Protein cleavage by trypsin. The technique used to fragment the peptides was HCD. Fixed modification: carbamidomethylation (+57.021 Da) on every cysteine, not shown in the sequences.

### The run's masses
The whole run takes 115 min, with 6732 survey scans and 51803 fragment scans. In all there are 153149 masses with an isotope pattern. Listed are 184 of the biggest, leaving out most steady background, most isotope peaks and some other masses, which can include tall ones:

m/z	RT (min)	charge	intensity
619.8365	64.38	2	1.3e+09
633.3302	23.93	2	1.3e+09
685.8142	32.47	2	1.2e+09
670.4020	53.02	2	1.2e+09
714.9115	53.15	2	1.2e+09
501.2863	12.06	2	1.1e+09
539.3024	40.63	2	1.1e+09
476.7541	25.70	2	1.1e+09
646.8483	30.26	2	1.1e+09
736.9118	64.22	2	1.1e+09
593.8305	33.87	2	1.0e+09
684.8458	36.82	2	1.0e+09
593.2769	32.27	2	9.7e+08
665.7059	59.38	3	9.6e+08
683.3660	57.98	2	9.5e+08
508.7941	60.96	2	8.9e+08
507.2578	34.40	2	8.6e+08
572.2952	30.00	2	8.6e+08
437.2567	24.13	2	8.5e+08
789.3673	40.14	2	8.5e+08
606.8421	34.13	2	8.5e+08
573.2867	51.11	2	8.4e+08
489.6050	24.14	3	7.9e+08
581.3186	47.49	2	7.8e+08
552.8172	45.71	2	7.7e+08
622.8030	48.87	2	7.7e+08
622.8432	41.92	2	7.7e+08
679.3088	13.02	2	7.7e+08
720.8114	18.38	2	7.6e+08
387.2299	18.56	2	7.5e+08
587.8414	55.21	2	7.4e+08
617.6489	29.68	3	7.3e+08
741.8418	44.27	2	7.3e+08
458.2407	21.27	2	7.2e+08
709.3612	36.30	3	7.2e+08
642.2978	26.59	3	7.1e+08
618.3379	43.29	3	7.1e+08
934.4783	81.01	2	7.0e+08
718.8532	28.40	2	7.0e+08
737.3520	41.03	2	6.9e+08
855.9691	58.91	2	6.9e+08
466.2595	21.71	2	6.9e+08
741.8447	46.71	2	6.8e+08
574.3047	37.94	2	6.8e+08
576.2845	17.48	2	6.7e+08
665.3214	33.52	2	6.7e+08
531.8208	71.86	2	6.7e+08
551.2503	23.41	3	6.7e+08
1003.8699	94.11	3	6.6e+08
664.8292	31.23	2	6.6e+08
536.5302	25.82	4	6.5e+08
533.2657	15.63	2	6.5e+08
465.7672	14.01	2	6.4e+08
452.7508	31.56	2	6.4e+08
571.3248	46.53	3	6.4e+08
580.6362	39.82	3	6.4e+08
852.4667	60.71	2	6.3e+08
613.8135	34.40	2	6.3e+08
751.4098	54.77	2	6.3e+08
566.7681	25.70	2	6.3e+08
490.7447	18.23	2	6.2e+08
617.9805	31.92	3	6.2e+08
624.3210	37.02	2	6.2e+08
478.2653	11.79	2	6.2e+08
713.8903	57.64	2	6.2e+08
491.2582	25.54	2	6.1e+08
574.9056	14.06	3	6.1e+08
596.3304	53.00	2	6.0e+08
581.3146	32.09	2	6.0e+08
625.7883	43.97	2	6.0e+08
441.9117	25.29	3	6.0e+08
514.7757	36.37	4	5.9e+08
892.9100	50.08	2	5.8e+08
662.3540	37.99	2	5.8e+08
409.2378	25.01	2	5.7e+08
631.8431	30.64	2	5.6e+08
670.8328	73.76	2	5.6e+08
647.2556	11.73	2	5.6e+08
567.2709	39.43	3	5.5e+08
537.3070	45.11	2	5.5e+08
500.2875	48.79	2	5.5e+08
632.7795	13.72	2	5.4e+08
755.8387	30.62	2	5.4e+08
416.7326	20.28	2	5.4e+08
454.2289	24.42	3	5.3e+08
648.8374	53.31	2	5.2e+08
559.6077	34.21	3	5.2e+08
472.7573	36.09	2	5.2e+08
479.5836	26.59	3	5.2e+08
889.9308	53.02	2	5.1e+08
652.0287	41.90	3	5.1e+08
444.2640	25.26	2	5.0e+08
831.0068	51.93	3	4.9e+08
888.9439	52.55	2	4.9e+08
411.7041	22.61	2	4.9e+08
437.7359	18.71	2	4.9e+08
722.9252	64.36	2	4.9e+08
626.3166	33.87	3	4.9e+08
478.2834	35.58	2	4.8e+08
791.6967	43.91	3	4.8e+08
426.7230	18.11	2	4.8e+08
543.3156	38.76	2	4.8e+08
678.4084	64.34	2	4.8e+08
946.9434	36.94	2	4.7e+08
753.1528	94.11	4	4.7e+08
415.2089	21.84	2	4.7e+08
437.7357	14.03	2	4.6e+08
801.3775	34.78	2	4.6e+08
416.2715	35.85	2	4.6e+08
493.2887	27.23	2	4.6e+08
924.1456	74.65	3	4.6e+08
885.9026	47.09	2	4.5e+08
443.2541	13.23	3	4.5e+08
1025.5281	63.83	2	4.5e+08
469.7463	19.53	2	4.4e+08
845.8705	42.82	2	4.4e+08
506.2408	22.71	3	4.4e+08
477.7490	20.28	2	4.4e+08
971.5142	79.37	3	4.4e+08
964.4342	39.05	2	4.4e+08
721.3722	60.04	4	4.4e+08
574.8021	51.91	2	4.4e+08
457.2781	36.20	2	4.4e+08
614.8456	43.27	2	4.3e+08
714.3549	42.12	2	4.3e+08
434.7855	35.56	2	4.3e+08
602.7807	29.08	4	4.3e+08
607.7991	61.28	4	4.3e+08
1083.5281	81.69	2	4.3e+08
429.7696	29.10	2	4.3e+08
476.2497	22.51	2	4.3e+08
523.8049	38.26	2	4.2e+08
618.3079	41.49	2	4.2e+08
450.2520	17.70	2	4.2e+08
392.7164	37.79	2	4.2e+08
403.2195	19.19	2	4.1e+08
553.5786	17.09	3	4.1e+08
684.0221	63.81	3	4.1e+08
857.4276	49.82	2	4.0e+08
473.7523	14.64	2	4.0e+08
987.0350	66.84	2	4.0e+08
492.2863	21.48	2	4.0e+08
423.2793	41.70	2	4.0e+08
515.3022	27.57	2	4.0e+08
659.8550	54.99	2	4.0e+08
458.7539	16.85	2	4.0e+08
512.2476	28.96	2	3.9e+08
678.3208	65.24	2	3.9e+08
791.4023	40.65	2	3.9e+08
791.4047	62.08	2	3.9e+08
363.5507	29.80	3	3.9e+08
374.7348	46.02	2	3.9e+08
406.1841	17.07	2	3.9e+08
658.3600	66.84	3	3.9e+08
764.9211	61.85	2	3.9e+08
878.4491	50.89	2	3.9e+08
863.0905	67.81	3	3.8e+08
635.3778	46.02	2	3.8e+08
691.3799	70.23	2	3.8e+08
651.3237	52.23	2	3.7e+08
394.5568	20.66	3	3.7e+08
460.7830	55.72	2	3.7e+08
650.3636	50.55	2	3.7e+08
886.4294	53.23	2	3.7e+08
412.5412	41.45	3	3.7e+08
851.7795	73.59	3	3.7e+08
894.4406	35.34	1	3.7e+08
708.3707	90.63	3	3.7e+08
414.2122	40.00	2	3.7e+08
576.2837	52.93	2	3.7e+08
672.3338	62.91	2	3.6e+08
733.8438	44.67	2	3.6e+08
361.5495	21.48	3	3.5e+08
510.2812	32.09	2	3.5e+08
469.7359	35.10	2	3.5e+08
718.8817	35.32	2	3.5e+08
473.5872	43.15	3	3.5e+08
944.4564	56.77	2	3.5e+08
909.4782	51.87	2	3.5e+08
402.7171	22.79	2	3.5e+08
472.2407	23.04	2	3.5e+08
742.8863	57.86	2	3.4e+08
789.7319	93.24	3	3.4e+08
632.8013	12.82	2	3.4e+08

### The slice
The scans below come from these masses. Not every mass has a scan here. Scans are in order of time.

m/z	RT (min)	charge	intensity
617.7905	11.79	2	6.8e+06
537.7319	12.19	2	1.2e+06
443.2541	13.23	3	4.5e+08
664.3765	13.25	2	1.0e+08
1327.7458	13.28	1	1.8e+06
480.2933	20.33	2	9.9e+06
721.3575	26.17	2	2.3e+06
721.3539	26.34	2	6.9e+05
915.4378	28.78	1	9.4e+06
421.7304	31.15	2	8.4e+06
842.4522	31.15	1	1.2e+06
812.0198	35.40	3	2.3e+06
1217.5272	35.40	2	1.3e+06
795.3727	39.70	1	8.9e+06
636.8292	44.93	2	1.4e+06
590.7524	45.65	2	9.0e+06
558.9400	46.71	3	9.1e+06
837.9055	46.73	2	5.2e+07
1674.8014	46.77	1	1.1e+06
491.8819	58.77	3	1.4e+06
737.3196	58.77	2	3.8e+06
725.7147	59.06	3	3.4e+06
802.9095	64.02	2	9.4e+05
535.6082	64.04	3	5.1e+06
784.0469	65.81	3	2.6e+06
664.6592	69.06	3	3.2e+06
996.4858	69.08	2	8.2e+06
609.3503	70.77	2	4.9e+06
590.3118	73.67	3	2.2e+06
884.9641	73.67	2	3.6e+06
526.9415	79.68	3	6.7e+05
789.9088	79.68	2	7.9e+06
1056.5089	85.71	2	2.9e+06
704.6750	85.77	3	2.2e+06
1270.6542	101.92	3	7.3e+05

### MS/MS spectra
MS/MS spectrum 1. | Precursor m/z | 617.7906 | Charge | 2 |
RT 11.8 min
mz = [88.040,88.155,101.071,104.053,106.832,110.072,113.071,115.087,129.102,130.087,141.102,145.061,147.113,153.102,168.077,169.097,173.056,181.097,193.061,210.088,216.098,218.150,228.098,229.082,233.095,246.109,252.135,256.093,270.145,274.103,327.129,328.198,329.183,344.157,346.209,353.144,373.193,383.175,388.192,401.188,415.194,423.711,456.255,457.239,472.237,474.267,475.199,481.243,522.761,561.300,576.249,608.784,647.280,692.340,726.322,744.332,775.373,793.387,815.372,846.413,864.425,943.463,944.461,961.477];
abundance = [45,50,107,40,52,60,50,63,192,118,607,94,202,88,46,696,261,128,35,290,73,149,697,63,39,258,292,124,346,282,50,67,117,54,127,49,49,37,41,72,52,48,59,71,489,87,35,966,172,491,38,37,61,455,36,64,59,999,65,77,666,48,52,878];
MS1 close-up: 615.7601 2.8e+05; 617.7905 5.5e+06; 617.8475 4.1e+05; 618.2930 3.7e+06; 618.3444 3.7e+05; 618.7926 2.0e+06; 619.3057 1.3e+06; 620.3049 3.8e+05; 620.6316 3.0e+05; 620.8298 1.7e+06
Leading candidate: DGTPATMSQQAK
How sure: 99%
Assigned peaks: 88.040 [a1] | 101.071 [imm(Q)] | 104.053 [imm(M)] | 129.102 [y1-H2O] | 130.087 [y1-NH3] | 141.102 [internal PA-CO] | 145.061 [a2] | 147.113 [y1] | 169.097 [internal PA] | 173.056 [b2] | 216.098 [internal SQ] | 218.150 [y2] | 233.095 [internal TM] | 246.109 [a3] | 252.135 [internal TPA-H2O] | 256.093 [b3-H2O] | 270.145 [internal TPA] | 274.103 [b3] | 328.198 [y3-H2O] | 329.183 [y3-NH3] | 344.157 [internal SQQ] | 346.209 [y3] | 353.144 [b4-H2O] | 388.192 [y7-H2O²⁺] | 401.188 [internal PATM] | 415.194 [internal SQQA] | 423.711 [y8-H2O²⁺] | 456.255 [y4-H2O] | 457.239 [y4-NH3] | 472.237 [y9-H2O²⁺] | 474.267 [y4] | 475.199 [internal MSQQ] | 481.243 [y9²⁺] | 522.761 [y10-H2O²⁺] | 561.300 [y5] | 608.784 [parent-H2O²⁺] | 692.340 [y6] | 775.373 [y7-H2O] | 793.387 [y7] | 846.413 [y8-H2O] | 864.425 [y8] | 943.463 [y9-H2O] | 944.461 [y9-H2O 13C] | 961.477 [y9]

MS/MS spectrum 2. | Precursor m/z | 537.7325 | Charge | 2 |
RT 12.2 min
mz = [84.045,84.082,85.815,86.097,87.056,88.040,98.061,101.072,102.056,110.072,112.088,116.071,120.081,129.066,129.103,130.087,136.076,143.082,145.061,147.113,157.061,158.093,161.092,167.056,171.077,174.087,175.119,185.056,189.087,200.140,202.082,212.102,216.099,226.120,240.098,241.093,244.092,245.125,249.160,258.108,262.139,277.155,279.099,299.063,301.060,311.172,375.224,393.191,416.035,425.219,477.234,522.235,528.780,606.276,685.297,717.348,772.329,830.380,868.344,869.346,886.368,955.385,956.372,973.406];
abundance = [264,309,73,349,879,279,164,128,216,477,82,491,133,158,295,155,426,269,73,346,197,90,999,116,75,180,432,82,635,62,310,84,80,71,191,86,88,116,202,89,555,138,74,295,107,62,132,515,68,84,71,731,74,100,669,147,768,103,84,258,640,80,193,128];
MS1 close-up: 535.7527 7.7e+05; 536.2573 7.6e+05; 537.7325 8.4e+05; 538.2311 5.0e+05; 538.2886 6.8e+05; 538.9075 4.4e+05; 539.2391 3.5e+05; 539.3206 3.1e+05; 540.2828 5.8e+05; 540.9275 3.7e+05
Leading candidate: TSNSYEMSR
How sure: 99%
Assigned peaks: 84.045 [imm(E-H2O)] | 87.056 [imm(N)] | 102.056 [imm(E)] | 112.088 [imm(R-NH3)] | 136.076 [imm(Y)] | 158.093 [y1-NH3] | 161.092 [a2] | 171.077 [b2-H2O] | 174.087 [internal SN-CO] | 175.119 [y1] | 189.087 [b2] | 202.082 [internal SN] | 245.125 [y2-NH3] | 393.191 [y3] | 522.235 [y4] | 685.297 [y5] | 772.329 [y6] | 869.346 [y7-NH3] | 886.368 [y7] | 955.385 [y8-H2O] | 956.372 [y8-NH3] | 973.406 [y8]

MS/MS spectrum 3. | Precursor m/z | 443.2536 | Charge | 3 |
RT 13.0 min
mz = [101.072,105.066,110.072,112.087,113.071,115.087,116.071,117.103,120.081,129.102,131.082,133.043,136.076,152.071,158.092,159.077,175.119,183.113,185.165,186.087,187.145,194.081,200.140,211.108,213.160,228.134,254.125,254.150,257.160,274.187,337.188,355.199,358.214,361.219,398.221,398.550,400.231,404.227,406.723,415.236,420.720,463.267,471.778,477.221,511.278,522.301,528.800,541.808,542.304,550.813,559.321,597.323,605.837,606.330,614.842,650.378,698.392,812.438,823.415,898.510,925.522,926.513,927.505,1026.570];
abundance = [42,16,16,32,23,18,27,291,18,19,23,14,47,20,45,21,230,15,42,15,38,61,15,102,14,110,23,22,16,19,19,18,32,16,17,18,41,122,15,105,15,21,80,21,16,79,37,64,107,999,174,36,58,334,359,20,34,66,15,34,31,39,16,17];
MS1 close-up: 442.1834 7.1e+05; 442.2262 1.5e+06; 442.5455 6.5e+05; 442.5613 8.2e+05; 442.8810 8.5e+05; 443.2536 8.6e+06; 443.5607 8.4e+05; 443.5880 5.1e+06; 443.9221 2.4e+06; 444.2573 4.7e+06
Leading candidate: VQGTLNRPTSVR
How sure: 99%
Assigned peaks: 101.072 [imm(Q)] | 112.087 [imm(R-NH3)] | 131.082 [internal GT-CO] | 158.092 [y1-NH3] | 159.077 [internal GT] | 175.119 [y1] | 186.087 [internal QG] | 200.140 [a2] | 211.108 [b2-NH3] | 228.134 [b2] | 257.160 [a3] | 274.187 [y2] | 358.214 [y6²⁺] | 361.219 [y3] | 406.723 [y7-NH3²⁺] | 415.236 [y7²⁺] | 463.267 [y8-NH3²⁺] | 471.778 [y8²⁺] | 522.301 [y9²⁺] | 541.808 [y10-H2O²⁺] | 550.813 [y10²⁺] | 559.321 [y5] | 605.837 [y11-H2O²⁺] | 606.330 [y11-NH3²⁺] | 614.842 [y11²⁺] | 698.392 [y6-NH3] | 812.438 [y7-NH3] | 925.522 [y8-NH3] | 1026.570 [y9-NH3]

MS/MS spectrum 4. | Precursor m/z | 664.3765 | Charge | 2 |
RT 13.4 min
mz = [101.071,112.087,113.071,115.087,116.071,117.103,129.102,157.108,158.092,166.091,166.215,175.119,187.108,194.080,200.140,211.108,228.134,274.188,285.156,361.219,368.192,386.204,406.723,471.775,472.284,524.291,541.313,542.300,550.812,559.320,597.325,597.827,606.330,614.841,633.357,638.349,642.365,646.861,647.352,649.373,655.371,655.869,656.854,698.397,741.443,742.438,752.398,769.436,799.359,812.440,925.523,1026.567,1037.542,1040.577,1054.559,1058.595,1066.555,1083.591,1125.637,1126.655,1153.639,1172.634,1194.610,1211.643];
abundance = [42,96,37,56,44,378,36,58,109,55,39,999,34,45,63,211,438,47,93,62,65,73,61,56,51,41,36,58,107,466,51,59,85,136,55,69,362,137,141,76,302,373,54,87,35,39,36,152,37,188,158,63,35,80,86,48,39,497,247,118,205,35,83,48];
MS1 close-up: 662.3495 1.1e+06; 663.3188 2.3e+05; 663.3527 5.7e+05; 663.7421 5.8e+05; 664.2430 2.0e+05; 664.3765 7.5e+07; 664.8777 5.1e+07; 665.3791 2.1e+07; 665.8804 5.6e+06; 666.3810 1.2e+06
The same neutral mass as scan 3, at another charge and at about the same time. The peaks in common include scan 3's b2, y1, y2, y3, y5, y8²⁺, y10²⁺ and y11²⁺.
Leading candidate: VQGTLNRPTSVR
How sure: 99%
Assigned peaks: 101.071 [imm(Q)] | 112.087 [imm(R-NH3)] | 157.108 [y1-H2O] | 158.092 [y1-NH3] | 175.119 [y1] | 187.108 [internal SV] | 200.140 [a2] | 211.108 [b2-NH3] | 228.134 [b2] | 274.188 [y2] | 285.156 [b3] | 361.219 [y3] | 368.192 [b4-H2O] | 386.204 [b4] | 406.723 [y7-NH3²⁺] | 471.775 [y8²⁺] | 541.313 [y5-H2O] | 550.812 [y10²⁺] | 559.320 [y5] | 606.330 [y11-NH3²⁺] | 614.841 [y11²⁺] | 655.371 [parent-H2O²⁺] | 655.869 [parent-NH3²⁺] | 698.397 [y6-NH3] | 752.398 [b7-NH3] | 769.436 [b7] | 812.440 [y7-NH3] | 925.523 [y8-NH3] | 1026.567 [y9-NH3] | 1037.542 [b10-NH3] | 1054.559 [b10] | 1083.591 [y10-NH3] | 1125.637 [a11] | 1153.639 [b11] | 1211.643 [y11-NH3]

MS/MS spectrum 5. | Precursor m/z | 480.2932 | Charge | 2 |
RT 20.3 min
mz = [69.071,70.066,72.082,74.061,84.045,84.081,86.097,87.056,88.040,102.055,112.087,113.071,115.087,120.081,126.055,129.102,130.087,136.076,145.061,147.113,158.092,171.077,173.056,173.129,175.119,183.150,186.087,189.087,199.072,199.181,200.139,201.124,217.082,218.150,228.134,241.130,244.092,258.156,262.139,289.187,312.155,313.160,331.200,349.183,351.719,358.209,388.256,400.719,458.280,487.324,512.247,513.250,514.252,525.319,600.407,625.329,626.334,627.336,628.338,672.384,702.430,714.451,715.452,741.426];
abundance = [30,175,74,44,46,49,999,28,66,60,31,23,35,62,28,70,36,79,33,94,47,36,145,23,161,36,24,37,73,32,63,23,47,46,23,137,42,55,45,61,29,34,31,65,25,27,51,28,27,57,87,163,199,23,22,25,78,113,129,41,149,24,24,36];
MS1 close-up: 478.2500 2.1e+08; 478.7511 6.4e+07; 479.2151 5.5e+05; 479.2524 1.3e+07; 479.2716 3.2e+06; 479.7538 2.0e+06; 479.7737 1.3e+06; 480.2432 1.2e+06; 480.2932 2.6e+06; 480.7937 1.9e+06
Leading candidate: TRPVAFIR
How sure: 90%
Assigned peaks: 70.066 [imm(P)] | 72.082 [imm(V)] | 74.061 [a1] | 86.097 [imm(L/I)] | 112.087 [imm(R-NH3)] | 120.081 [imm(F)] | 158.092 [y1-NH3] | 175.119 [y1] | 241.130 [b2-NH3] | 258.156 [b2] | 351.719 [y6²⁺] | 525.319 [b5] | 672.384 [b6] | 702.430 [y6]

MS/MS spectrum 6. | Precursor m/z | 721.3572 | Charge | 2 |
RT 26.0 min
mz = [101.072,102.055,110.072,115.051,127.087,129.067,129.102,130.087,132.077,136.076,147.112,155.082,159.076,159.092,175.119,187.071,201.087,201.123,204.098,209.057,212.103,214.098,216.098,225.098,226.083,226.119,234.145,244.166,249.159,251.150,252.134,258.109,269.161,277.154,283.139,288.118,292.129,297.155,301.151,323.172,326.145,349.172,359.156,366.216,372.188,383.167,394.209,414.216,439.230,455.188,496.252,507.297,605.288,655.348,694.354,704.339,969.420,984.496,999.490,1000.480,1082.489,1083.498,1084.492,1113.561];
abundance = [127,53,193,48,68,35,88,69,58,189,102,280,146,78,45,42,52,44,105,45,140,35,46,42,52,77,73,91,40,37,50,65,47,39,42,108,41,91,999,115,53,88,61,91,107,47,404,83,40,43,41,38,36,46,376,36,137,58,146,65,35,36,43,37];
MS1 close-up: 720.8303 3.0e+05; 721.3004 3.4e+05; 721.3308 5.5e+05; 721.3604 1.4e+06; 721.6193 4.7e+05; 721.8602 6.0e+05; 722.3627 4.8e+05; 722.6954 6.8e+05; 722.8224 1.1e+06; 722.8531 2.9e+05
Leading candidate: LYQSAGGAPPGAAPGGA
How sure: 75%
Runners-up: anything else - 25%
Assigned peaks: 101.072 [imm(Q)] | 129.067 [y2-H2O] | 136.076 [imm(Y)] | 204.098 [y3] | 212.103 [internal PGG] | 216.098 [internal SAG] | 226.119 [internal GAP] | 249.159 [a2] | 252.134 [internal PPG] | 277.154 [b2] | 283.139 [y4-H2O] | 297.155 [internal PGAA] | 301.151 [y4] | 323.172 [internal GAPP] | 372.188 [y5] | 394.209 [internal PPGAA] | 694.354 [y9] | 999.490 [b11]

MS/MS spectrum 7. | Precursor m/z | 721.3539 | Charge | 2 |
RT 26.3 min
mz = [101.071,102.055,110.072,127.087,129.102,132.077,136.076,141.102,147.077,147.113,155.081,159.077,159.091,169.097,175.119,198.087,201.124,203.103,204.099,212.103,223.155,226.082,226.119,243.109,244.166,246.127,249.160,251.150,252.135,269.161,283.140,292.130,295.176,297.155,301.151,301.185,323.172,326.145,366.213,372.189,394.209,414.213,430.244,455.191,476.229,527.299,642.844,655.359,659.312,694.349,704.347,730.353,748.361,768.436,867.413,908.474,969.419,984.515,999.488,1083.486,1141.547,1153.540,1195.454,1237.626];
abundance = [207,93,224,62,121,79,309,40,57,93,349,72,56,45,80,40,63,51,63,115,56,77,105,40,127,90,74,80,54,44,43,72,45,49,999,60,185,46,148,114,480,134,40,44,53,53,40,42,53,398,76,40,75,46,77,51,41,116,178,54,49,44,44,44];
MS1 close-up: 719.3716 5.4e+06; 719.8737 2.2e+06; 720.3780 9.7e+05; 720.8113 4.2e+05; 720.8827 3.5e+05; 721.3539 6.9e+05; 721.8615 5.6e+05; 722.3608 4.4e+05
Leading candidate: LYQSAGGAPPGAAPGGA
How sure: 90%
Assigned peaks: 101.071 [imm(Q)] | 136.076 [imm(Y)] | 147.077 [y2] | 204.099 [y3] | 212.103 [internal PGG] | 226.119 [internal GAP] | 249.160 [a2] | 252.135 [internal PPG] | 283.140 [y4-H2O] | 297.155 [internal PGAA] | 301.151 [y4] | 323.172 [internal GAPP] | 372.189 [y5] | 394.209 [internal PPGAA] | 659.312 [b7-H2O] | 694.349 [y9] | 730.353 [b8-H2O] | 748.361 [b8] | 999.488 [b11]

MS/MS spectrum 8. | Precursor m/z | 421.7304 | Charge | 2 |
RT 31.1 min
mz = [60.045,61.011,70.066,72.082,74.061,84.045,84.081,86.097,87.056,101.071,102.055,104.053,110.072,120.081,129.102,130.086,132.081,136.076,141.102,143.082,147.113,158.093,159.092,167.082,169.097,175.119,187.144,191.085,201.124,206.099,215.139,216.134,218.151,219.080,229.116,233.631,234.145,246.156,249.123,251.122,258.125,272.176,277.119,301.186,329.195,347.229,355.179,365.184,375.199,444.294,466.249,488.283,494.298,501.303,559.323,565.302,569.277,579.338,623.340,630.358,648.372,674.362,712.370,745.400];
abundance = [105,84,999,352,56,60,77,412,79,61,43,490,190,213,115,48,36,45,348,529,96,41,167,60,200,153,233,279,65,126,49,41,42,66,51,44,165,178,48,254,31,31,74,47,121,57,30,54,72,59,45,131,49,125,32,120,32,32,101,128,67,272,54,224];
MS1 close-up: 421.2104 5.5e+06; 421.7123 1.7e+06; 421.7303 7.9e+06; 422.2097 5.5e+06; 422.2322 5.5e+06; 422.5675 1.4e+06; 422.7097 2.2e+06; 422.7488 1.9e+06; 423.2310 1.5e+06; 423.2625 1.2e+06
Leading candidate: PAWLEAR
How sure: 99%
Assigned peaks: 70.066 [imm(P)] | 84.045 [imm(E-H2O)] | 86.097 [imm(L/I)] | 102.055 [imm(E)] | 141.102 [a2] | 158.093 [y1-NH3] | 159.092 [imm(W)] | 169.097 [b2] | 175.119 [y1] | 246.156 [y2] | 355.179 [b3] | 375.199 [y3] | 488.283 [y4] | 674.362 [y5] | 745.400 [y6]

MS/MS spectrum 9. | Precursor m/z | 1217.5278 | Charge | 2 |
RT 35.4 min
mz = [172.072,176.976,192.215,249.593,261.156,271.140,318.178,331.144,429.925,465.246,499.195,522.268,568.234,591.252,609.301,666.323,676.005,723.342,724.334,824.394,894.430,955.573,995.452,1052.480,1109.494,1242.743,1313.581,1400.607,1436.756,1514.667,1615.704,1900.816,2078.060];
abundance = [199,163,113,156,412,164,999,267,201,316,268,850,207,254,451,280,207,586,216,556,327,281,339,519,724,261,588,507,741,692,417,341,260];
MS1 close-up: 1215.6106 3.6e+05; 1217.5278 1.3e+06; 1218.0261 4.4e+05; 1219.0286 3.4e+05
Leading candidate: NGGTGFGGGNTGGSGFGGGNTGGSGFGGGK
How sure: 99%
Assigned peaks: 172.072 [b2] | 261.156 [y3] | 318.178 [y4] | 465.246 [y5] | 522.268 [y6] | 591.252 [b7] | 609.301 [y7] | 666.323 [y8] | 723.342 [y9] | 824.394 [y10] | 995.452 [y12] | 1052.480 [y13] | 1109.494 [y14] | 1313.581 [y16] | 1400.607 [y17] | 1514.667 [y19] | 1615.704 [y20] | 1900.816 [y24]

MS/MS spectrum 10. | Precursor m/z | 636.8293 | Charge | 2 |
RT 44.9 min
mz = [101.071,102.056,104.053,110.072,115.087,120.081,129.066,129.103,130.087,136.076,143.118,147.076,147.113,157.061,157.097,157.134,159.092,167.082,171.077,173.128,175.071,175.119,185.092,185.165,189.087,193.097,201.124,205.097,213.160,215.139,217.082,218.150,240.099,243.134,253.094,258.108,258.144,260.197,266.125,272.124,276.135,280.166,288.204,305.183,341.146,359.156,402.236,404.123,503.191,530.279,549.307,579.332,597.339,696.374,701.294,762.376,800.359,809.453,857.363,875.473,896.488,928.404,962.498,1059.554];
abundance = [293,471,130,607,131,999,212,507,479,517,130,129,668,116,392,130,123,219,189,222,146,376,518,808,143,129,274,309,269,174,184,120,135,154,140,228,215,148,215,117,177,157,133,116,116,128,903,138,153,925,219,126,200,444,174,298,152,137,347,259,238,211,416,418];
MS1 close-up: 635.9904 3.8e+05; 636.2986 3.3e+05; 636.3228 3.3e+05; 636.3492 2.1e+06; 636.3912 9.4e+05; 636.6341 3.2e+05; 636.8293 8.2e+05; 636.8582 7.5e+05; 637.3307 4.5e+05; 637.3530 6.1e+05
Leading candidate: SSTTSIFFPSAK
How sure: 99%
Assigned peaks: 120.081 [imm(F)] | 129.103 [y1-H2O] | 130.087 [y1-NH3] | 147.076 [a2] | 147.113 [y1] | 157.061 [b2-H2O] | 175.071 [b2] | 201.124 [y2-NH3] | 218.150 [y2] | 258.108 [b3-H2O] | 305.183 [y3] | 359.156 [b4-H2O] | 402.236 [y4] | 549.307 [y5] | 696.374 [y6] | 809.453 [y7] | 896.488 [y8]

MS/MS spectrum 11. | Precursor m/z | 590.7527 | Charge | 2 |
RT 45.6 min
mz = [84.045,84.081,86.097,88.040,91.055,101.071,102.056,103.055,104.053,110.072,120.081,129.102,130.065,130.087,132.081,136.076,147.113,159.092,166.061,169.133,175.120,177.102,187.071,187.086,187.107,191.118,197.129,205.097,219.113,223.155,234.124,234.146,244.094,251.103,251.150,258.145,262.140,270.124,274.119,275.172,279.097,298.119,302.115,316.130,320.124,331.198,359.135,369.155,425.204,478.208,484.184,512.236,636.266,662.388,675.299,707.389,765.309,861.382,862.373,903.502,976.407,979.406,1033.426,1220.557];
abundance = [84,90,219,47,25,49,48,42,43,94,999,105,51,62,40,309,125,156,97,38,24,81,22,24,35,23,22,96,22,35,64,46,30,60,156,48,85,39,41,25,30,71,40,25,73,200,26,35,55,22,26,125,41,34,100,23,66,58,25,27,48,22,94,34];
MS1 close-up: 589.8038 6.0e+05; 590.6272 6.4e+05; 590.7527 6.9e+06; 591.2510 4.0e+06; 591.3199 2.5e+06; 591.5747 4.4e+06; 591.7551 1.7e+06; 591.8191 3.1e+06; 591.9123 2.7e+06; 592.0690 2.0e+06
Leading candidate: FGDWYSYDK
How sure: 99%
Assigned peaks: 84.081 [imm(K-NH3)] | 88.040 [imm(D)] | 120.081 [imm(F)] | 129.102 [y1-H2O] | 130.087 [y1-NH3] | 136.076 [imm(Y)] | 147.113 [y1] | 159.092 [imm(W)] | 177.102 [a2] | 187.086 [b2-H2O] | 205.097 [b2] | 251.103 [internal YS] | 262.140 [y2] | 279.097 [internal YD] | 302.115 [b3-H2O] | 320.124 [b3] | 359.135 [internal GDW] | 425.204 [y3] | 512.236 [y4] | 675.299 [y5] | 861.382 [y6] | 976.407 [y7] | 1033.426 [y8]

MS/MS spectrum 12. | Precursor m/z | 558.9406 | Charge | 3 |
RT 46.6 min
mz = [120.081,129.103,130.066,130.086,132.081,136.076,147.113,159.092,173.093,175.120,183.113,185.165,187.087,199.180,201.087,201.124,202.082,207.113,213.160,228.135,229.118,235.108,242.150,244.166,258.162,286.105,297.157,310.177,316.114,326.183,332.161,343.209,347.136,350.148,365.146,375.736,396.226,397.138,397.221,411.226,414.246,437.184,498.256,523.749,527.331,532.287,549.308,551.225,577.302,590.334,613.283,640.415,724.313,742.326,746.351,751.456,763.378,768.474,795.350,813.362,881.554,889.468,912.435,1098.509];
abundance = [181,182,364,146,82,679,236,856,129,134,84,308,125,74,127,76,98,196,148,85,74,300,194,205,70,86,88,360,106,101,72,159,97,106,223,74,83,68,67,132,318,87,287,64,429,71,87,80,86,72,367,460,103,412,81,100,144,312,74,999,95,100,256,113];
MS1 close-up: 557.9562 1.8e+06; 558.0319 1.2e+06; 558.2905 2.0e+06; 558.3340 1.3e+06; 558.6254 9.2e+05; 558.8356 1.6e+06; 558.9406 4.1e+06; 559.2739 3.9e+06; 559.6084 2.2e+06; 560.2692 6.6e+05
Leading candidate: VLNSYWVAEDSTYK
How sure: 99%
Assigned peaks: 129.103 [y1-H2O] | 130.086 [y1-NH3] | 136.076 [imm(Y)] | 147.113 [y1] | 159.092 [imm(W)] | 173.093 [internal AE-CO] | 185.165 [a2] | 201.087 [internal AE] | 202.082 [internal NS] | 213.160 [b2] | 228.135 [internal LN] | 310.177 [y2] | 316.114 [internal AED] | 347.136 [internal NSY-H2O] | 350.148 [internal YW] | 365.146 [internal NSY] | 396.226 [b4-H2O] | 411.226 [y3] | 437.184 [internal SYW] | 498.256 [y4] | 549.308 [a5] | 551.225 [internal NSYW] | 577.302 [b5] | 613.283 [y5] | 724.313 [y6-H2O] | 742.326 [y6] | 746.351 [b6-NH3] | 763.378 [b6] | 795.350 [y7-H2O] | 813.362 [y7] | 912.435 [y8] | 1098.509 [y9]

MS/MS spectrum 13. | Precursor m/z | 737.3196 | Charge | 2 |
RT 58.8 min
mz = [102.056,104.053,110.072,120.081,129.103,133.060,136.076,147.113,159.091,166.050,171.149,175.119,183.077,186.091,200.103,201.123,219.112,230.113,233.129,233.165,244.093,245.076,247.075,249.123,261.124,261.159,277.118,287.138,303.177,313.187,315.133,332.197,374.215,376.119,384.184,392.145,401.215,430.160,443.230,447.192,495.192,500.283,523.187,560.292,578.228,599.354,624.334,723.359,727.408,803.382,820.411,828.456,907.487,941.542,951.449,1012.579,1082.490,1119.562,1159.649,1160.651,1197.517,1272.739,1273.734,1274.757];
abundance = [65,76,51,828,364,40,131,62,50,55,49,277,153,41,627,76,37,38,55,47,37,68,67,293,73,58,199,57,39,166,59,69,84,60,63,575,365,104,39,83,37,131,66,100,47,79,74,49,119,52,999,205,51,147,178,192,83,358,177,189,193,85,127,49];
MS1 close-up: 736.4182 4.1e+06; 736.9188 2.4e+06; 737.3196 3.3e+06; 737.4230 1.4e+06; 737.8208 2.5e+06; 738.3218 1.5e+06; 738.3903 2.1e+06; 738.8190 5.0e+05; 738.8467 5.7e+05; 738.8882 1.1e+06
Leading candidate: FEDMMPYWAQR
How sure: 99%
Assigned peaks: 102.056 [imm(E)] | 104.053 [imm(M)] | 120.081 [imm(F)] | 136.076 [imm(Y)] | 159.091 [imm(W)] | 175.119 [y1] | 200.103 [internal AQ] | 233.129 [internal PY-CO] | 245.076 [internal ED] | 247.075 [internal DM] | 249.123 [a2] | 261.124 [internal PY] | 277.118 [b2] | 303.177 [y2] | 374.215 [y3] | 376.119 [internal EDM] | 392.145 [b3] | 495.192 [a4] | 523.187 [b4] | 560.292 [y4] | 723.359 [y5] | 803.382 [y6-NH3] | 820.411 [y6] | 951.449 [y7] | 1082.490 [y8] | 1197.517 [y9]

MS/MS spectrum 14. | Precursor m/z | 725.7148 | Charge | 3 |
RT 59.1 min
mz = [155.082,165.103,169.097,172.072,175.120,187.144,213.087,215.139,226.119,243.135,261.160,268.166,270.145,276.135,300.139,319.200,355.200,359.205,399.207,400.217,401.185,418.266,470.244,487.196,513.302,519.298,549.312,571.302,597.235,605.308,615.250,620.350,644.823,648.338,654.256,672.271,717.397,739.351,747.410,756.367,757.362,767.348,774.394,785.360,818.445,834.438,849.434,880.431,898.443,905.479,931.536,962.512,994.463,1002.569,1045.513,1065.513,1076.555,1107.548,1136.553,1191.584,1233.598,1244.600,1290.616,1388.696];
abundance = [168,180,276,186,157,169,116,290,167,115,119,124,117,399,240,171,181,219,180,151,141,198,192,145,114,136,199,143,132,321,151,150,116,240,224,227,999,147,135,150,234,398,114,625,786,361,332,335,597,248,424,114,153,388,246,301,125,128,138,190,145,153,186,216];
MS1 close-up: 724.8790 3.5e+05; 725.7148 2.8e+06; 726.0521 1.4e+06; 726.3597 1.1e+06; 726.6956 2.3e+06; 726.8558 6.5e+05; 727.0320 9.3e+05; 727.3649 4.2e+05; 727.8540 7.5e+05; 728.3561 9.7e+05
Leading candidate: EYGHQGIIFQAITPAMVATK
How sure: 99%
Assigned peaks: 169.097 [internal PA] | 187.144 [internal IT-CO] | 215.139 [internal IT] | 261.160 [internal IF] | 270.145 [internal TPA] | 276.135 [internal FQ] | 300.139 [internal PAM] | 319.200 [y3] | 359.205 [y7²⁺] | 399.207 [internal PAMV] | 401.185 [internal TPAM] | 418.266 [y4] | 470.244 [internal PAMVA] | 487.196 [b4] | 549.312 [y5] | 597.235 [b5-H2O] | 615.250 [b5] | 620.350 [y6] | 654.256 [b6-H2O] | 672.271 [b6] | 717.397 [y7] | 757.362 [a7] | 767.348 [b7-H2O] | 785.360 [b7] | 818.445 [y8] | 880.431 [b8-H2O] | 898.443 [b8] | 931.536 [y9] | 1002.569 [y10] | 1045.513 [b9] | 1244.600 [b11]

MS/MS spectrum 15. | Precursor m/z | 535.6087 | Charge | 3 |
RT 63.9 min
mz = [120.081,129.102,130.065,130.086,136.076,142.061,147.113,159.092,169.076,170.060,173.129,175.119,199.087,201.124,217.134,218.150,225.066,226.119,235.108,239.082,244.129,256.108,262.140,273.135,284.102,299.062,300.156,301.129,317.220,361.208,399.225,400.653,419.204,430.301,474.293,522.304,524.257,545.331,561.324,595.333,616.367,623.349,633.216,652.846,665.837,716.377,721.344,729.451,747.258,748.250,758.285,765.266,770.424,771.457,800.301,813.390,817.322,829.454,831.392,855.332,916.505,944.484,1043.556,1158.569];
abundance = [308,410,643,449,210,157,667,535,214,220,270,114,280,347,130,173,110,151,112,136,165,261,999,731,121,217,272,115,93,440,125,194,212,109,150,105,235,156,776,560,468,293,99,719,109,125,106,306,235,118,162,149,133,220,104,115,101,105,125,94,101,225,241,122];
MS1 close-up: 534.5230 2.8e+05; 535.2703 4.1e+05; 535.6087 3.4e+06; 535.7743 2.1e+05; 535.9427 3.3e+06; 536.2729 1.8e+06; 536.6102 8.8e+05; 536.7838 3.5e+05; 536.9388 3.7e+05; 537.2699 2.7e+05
Leading candidate: NWDFRDPISLVDK
How sure: 99%
Assigned peaks: 120.081 [imm(F)] | 129.102 [y1-H2O] | 130.086 [y1-NH3] | 147.113 [y1] | 159.092 [imm(W)] | 173.129 [internal IS-CO] | 201.124 [internal IS] | 244.129 [y2-H2O] | 262.140 [y2] | 273.135 [a2] | 284.102 [b2-NH3] | 301.129 [b2] | 361.208 [y3] | 419.204 [internal DFR] | 474.293 [y4] | 561.324 [y5] | 595.333 [y10²⁺] | 652.846 [y11²⁺] | 721.344 [b12-NH3²⁺] | 771.457 [y7] | 817.322 [b6-NH3]

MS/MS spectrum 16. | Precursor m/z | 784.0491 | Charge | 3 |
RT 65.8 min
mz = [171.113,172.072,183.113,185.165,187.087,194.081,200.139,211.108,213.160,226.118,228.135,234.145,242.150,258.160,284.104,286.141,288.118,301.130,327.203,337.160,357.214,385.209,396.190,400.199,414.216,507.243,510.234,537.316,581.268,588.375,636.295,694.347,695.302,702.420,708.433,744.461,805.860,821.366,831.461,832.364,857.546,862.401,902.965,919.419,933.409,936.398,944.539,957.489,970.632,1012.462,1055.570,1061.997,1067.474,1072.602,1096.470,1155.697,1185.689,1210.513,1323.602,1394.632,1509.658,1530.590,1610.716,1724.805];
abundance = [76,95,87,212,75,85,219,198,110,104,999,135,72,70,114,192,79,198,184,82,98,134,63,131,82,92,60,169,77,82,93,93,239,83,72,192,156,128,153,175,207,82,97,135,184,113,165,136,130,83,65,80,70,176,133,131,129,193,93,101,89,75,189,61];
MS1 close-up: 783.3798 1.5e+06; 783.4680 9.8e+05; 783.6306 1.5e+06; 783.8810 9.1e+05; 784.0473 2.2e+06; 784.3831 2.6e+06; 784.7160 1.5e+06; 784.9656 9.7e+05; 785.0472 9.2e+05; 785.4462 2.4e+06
Leading candidate: VQVWNITDALNYTHGMSGESK
How sure: 90%
Assigned peaks: 200.139 [a2] | 211.108 [b2-NH3] | 228.135 [b2] | 234.145 [y2] | 288.118 [internal TDA] | 301.130 [internal WN] | 327.203 [b3] | 400.199 [internal VWN] | 414.216 [internal QVW] | 507.243 [y5] | 695.302 [y7] | 805.860 [y15²⁺] | 832.364 [y8] | 862.401 [y16²⁺] | 919.419 [y17²⁺] | 933.409 [y9] | 1012.462 [y18²⁺] | 1061.997 [y19²⁺] | 1096.470 [y10] | 1210.513 [y11] | 1323.602 [y12] | 1394.632 [y13] | 1509.658 [y14] | 1610.716 [y15]

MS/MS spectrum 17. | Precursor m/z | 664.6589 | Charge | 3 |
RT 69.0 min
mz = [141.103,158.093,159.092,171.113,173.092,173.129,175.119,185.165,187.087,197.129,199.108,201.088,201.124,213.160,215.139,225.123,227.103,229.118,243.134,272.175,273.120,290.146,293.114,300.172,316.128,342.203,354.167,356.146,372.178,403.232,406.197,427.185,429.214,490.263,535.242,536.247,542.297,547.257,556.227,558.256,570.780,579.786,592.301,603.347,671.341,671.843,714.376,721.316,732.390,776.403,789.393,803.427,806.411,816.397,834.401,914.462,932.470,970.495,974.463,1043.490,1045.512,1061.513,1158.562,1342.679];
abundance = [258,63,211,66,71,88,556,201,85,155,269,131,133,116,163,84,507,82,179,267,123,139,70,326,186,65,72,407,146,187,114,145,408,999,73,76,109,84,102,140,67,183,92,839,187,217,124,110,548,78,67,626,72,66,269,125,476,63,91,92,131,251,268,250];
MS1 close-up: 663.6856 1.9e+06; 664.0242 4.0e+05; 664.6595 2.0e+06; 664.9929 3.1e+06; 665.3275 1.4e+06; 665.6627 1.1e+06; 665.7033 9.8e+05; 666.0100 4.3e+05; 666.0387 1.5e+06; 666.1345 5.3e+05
Leading candidate: IWELEYPEEAEISLDR
How sure: 99%
Assigned peaks: 158.093 [y1-NH3] | 159.092 [imm(W)] | 173.092 [internal EA-CO] | 173.129 [internal IS-CO] | 175.119 [y1] | 199.108 [internal PE-CO] | 201.088 [internal EA] | 201.124 [internal IS] | 215.139 [internal EL-CO] | 225.123 [internal EL-H2O] | 227.103 [internal PE] | 229.118 [internal LD] | 243.134 [internal EL] | 272.175 [a2] | 273.120 [y2-NH3] | 290.146 [y2] | 293.114 [internal EY] | 300.172 [b2] | 316.128 [internal WE] | 354.167 [internal ELE-H2O] | 356.146 [internal PEE] | 372.178 [internal ELE] | 403.232 [y3] | 406.197 [internal LEY] | 427.185 [internal PEEA] | 429.214 [b3] | 490.263 [y4] | 535.242 [internal ELEY] | 542.297 [b4] | 556.227 [internal PEEAE] | 558.256 [internal WELE] | 570.780 [y10-H2O²⁺] | 579.786 [y10²⁺] | 603.347 [y5] | 671.341 [b5] | 714.376 [y6-H2O] | 732.390 [y6] | 803.427 [y7] | 806.411 [a6] | 816.397 [b6-H2O] | 834.401 [b6] | 914.462 [y8-H2O] | 932.470 [y8] | 1061.513 [y9] | 1158.562 [y10]

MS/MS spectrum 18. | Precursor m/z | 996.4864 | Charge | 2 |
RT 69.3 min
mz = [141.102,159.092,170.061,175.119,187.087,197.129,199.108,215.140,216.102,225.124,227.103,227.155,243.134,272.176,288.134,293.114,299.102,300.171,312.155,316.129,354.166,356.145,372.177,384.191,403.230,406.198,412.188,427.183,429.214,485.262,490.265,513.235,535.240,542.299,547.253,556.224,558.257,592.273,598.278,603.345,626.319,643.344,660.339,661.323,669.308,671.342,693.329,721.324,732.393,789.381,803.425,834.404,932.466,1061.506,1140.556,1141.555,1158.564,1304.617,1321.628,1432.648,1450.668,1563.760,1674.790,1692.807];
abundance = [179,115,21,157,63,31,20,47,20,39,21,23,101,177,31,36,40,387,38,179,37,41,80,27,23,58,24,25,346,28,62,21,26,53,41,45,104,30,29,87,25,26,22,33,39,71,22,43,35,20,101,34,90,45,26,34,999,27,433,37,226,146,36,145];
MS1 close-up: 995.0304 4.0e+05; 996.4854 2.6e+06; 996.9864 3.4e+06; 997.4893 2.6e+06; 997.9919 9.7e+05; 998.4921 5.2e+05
The same neutral mass as scan 17, in a different charge state and at about the same time. Recurring here: that scan's y3, y4, y5, y6, y7, y8, y9 and y10.
Leading candidate: IWELEYPEEAEISLDR
How sure: 99%
Assigned peaks: 159.092 [imm(W)] | 175.119 [y1] | 199.108 [internal PE-CO] | 215.140 [internal EL-CO] | 225.124 [internal EL-H2O] | 227.103 [internal PE] | 243.134 [internal EL] | 272.176 [a2] | 288.134 [internal WE-CO] | 293.114 [internal EY] | 300.171 [b2] | 316.129 [internal WE] | 354.166 [internal ELE-H2O] | 356.145 [internal PEE] | 372.177 [internal ELE] | 403.230 [y3] | 406.198 [internal LEY] | 427.183 [internal PEEA] | 429.214 [b3] | 490.265 [y4] | 535.240 [internal ELEY] | 542.299 [b4] | 556.224 [internal PEEAE] | 558.257 [internal WELE] | 603.345 [y5] | 643.344 [a5] | 661.323 [y11²⁺] | 669.308 [internal PEEAEI] | 671.342 [b5] | 732.393 [y6] | 803.425 [y7] | 834.404 [b6] | 932.466 [y8] | 1061.506 [y9] | 1140.556 [y10-H2O] | 1141.555 [y10-NH3] | 1158.564 [y10] | 1304.617 [y11-NH3] | 1321.628 [y11] | 1432.648 [y12-H2O] | 1450.668 [y12] | 1563.760 [y13] | 1674.790 [y14-H2O] | 1692.807 [y14]

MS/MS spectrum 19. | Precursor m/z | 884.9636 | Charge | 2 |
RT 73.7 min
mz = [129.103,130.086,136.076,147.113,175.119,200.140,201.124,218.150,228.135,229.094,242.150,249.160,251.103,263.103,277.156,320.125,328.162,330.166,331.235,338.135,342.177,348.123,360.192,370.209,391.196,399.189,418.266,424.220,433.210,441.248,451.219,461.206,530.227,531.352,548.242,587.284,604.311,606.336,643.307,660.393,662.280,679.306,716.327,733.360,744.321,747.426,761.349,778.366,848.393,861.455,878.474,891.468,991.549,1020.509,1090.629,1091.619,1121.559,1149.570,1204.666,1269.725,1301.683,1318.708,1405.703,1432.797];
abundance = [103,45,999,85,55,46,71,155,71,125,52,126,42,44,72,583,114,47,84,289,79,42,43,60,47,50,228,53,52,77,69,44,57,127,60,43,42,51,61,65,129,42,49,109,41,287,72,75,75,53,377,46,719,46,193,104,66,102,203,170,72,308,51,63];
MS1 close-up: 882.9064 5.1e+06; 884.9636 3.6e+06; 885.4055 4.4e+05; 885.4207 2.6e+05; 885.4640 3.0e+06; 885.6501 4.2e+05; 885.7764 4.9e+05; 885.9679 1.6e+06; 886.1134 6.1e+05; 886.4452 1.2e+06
Leading candidate: SSYLNNVLMSELSLAK
How sure: 99%
Assigned peaks: 129.103 [y1-H2O] | 130.086 [y1-NH3] | 136.076 [imm(Y)] | 147.113 [y1] | 200.140 [y2-H2O] | 201.124 [y2-NH3] | 218.150 [y2] | 228.135 [internal LN] | 229.094 [internal NN] | 249.160 [internal YL-CO] | 251.103 [internal SY] | 277.156 [internal YL] | 320.125 [b3-H2O] | 328.162 [internal NNV] | 330.166 [internal SEL] | 331.235 [y3] | 338.135 [b3] | 342.177 [internal LNN] | 348.123 [internal MSE] | 391.196 [internal YLN] | 418.266 [y4] | 433.210 [b4-H2O] | 441.248 [internal LNNV] | 451.219 [b4] | 461.206 [internal LMSE] | 531.352 [y5] | 548.242 [b5-NH3] | 660.393 [y6] | 662.280 [b6-NH3] | 679.306 [b6] | 747.426 [y7] | 761.349 [b7-NH3] | 778.366 [b7] | 878.474 [y8] | 891.468 [b8] | 991.549 [y9] | 1090.629 [y10] | 1204.666 [y11] | 1301.683 [y12-NH3] | 1318.708 [y12]
Looks chimeric with: LHGGEPANFLDVGGAVTEDAVFNAVR/3 at m/z 885.78, with 175.119 [y1] | 606.336 [y5] | 1020.509 [y9] | 1121.559 [y10] | 1405.703 [y14]

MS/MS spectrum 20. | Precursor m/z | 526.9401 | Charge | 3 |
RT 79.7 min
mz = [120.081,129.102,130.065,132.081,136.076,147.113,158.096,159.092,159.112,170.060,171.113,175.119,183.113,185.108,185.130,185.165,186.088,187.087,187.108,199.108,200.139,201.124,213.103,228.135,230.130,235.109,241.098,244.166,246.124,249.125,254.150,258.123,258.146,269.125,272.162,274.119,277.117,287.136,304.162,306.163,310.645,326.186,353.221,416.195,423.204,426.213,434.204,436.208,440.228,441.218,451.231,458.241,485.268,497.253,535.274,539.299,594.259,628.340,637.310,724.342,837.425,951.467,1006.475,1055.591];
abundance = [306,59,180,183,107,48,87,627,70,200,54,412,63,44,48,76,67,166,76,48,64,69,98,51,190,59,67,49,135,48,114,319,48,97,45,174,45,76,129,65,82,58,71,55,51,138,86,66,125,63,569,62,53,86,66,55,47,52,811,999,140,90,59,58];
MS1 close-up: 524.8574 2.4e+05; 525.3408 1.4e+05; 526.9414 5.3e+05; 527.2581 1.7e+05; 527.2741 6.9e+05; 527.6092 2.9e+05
Leading candidate: WALSVANLSWFER
How sure: 99%
Assigned peaks: 120.081 [imm(F)] | 159.092 [imm(W)] | 159.112 [internal SV-CO] | 171.113 [internal VA] | 175.119 [y1] | 183.113 [internal LS-H2O] | 185.130 [internal AL] | 186.088 [internal AN] | 187.108 [internal SV] | 200.139 [internal NL-CO] | 201.124 [internal LS] | 228.135 [internal NL] | 230.130 [a2] | 246.124 [internal SW-CO] | 249.125 [internal FE-CO] | 254.150 [internal ALS-H2O] | 258.123 [b2] | 258.146 [internal SVA] | 272.162 [internal ALS] | 274.119 [internal SW] | 277.117 [internal FE] | 287.136 [y2-NH3] | 304.162 [y2] | 310.645 [y4-NH3²⁺] | 434.204 [y3-NH3] | 440.228 [b4-H2O] | 451.231 [y3] | 458.241 [b4] | 539.299 [b5-H2O] | 628.340 [b6] | 637.310 [y4] | 724.342 [y5] | 837.425 [y6] | 951.467 [y7]

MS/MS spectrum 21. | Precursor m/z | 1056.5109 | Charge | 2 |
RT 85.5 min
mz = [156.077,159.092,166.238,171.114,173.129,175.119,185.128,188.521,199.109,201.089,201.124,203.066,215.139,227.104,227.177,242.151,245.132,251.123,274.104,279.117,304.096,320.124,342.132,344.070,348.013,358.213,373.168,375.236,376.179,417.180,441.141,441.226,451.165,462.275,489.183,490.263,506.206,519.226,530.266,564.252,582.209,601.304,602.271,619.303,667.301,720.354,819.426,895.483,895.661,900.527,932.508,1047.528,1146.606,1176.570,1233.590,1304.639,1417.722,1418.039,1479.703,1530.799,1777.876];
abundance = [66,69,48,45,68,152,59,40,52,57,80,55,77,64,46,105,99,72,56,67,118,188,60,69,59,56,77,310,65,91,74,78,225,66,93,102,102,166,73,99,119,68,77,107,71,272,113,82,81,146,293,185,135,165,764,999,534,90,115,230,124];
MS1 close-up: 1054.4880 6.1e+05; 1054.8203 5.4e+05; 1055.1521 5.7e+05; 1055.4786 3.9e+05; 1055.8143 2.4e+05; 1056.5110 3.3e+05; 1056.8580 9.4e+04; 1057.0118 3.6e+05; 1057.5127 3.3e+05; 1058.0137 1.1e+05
Leading candidate: MFGDMLLAGEDLVTEDSLR
How sure: 99%
Assigned peaks: 173.129 [internal VT-CO] | 175.119 [y1] | 185.128 [internal LA] | 201.124 [internal VT] | 203.066 [internal DS] | 227.177 [internal LL] | 242.151 [internal LAG] | 245.132 [internal ML] | 251.123 [a2] | 279.117 [b2] | 304.096 [internal GDM] | 320.124 [internal FGD] | 358.213 [y3-NH3] | 375.236 [y3] | 417.180 [internal GDML] | 451.165 [b4] | 490.263 [y4] | 582.209 [b5] | 601.304 [y5-H2O] | 602.271 [y5-NH3] | 619.303 [y5] | 720.354 [y6] | 819.426 [y7] | 932.508 [y8] | 1047.528 [y9] | 1176.570 [y10] | 1233.590 [y11] | 1304.639 [y12] | 1417.722 [y13] | 1530.799 [y14]

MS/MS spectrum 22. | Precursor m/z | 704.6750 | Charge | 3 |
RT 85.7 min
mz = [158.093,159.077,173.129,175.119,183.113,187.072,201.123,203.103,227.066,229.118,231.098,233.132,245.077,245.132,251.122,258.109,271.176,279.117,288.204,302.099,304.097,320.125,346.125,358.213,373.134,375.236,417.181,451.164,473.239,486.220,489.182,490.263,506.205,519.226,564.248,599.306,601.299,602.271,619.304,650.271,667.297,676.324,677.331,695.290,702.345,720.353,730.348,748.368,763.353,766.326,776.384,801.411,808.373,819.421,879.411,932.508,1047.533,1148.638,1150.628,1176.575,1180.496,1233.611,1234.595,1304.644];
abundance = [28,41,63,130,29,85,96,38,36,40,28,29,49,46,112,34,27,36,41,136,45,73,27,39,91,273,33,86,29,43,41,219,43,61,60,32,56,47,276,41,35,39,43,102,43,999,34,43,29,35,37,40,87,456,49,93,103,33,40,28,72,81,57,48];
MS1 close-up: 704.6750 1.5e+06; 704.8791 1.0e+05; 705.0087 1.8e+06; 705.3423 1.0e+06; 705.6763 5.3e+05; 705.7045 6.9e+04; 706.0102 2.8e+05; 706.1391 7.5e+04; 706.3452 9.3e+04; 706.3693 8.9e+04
Same neutral mass as scan 21, at another charge and at about the same time. Recurring here: that scan's y4, y5, y6, y7, y8, y9, y10 and y12.
Leading candidate: MFGDMLLAGEDLVTEDSLR
How sure: 99%
Assigned peaks: 158.093 [y1-NH3] | 159.077 [internal GE-CO] | 173.129 [internal VT-CO] | 175.119 [y1] | 183.113 [internal VT-H2O] | 187.072 [internal GE] | 201.123 [internal VT] | 203.103 [internal TE-CO] | 227.066 [internal ED-H2O] | 229.118 [internal DL] | 231.098 [internal TE] | 245.077 [internal ED] | 245.132 [internal ML] | 251.122 [a2] | 258.109 [internal AGE] | 271.176 [y2-NH3] | 279.117 [b2] | 288.204 [y2] | 302.099 [internal GED] | 304.097 [internal GDM] | 320.125 [internal FGD] | 346.125 [internal TED] | 358.213 [y3-NH3] | 373.134 [internal AGED] | 375.236 [y3] | 417.181 [internal GDML] | 451.164 [b4] | 473.239 [y4-NH3] | 490.263 [y4] | 601.299 [y5-H2O] | 619.304 [y5] | 667.297 [a6] | 695.290 [b6] | 702.345 [y6-H2O] | 720.353 [y6] | 801.411 [y7-H2O] | 808.373 [b7] | 819.421 [y7] | 879.411 [b8] | 932.508 [y8] | 1047.533 [y9] | 1176.575 [y10] | 1180.496 [b11] | 1304.644 [y12]

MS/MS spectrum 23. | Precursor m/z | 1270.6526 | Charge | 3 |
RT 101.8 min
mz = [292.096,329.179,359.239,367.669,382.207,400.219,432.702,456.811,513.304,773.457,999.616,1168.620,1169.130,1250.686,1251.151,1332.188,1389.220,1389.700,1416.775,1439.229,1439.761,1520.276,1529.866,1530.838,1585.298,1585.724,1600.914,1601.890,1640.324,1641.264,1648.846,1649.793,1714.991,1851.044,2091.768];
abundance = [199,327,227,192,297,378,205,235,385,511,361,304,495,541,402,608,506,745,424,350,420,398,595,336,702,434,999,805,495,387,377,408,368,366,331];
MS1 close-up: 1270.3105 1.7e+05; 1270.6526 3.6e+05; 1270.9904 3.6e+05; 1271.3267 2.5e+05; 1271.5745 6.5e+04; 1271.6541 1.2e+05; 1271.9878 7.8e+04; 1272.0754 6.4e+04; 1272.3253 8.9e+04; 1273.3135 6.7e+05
Leading candidate: AISQIQEYVDYYGGSGVQ[+0.9840]HIALNTSDIITAIEALR
How sure: 50%
Runners-up: AISQIQEYVDYYGGSGVQHIALNTSDIITAIEALR with an M+1 precursor - 20%; AISQIQEYVDYYGGSGVQHIALN[+0.9840]TSDIITAIEALR - 5%; anything else - 25%
Assigned peaks, taking the likeliest candidate: 359.239 [y3] | 382.207 [b4-H2O] | 400.219 [b4] | 513.304 [b5] | 773.457 [y7] | 999.616 [y9] | 1169.130 [y23²⁺] | 1332.188 [y25²⁺] | 1389.700 [y26²⁺] | 1416.775 [y13] | 1439.229 [y27²⁺] | 1529.866 [y14] | 1585.298 [y29²⁺] | 1600.914 [y15] | 1640.324 [y30-H2O²⁺] | 1851.044 [y17]

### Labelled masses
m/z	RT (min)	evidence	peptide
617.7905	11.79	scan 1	DGTPATMSQQAK
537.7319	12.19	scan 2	TSNSYEMSR
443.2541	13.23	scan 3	VQGTLNRPTSVR
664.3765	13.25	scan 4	VQGTLNRPTSVR
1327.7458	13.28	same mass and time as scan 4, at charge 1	VQGTLNRPTSVR
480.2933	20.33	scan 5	TRPVAFIR
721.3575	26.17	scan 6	LYQSAGGAPPGAAPGGA (uncertain)
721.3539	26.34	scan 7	LYQSAGGAPPGAAPGGA
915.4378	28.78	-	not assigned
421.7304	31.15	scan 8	PAWLEAR
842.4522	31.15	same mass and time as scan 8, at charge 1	PAWLEAR
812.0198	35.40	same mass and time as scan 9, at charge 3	NGGTGFGGGNTGGSGFGGGNTGGSGFGGGK
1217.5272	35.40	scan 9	NGGTGFGGGNTGGSGFGGGNTGGSGFGGGK
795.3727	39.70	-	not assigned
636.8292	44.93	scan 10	SSTTSIFFPSAK
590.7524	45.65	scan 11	FGDWYSYDK
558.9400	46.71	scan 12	VLNSYWVAEDSTYK
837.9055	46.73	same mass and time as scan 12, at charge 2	VLNSYWVAEDSTYK
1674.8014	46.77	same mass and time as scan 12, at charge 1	VLNSYWVAEDSTYK
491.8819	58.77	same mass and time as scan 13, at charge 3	FEDMMPYWAQR
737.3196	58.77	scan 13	FEDMMPYWAQR
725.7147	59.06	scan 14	EYGHQGIIFQAITPAMVATK
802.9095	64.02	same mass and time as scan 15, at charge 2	NWDFRDPISLVDK
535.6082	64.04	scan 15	NWDFRDPISLVDK
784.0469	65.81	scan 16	VQVWNITDALNYTHGMSGESK
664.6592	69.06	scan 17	IWELEYPEEAEISLDR
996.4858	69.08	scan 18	IWELEYPEEAEISLDR
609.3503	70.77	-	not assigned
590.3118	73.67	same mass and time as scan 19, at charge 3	SSYLNNVLMSELSLAK
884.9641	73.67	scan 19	SSYLNNVLMSELSLAK
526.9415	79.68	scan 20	WALSVANLSWFER
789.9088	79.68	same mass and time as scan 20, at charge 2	WALSVANLSWFER
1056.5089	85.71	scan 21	MFGDMLLAGEDLVTEDSLR
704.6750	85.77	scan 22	MFGDMLLAGEDLVTEDSLR
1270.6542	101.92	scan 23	AISQIQEYVDYYGGSGVQ[+0.9840]HIALNTSDIITAIEALR (only a guess)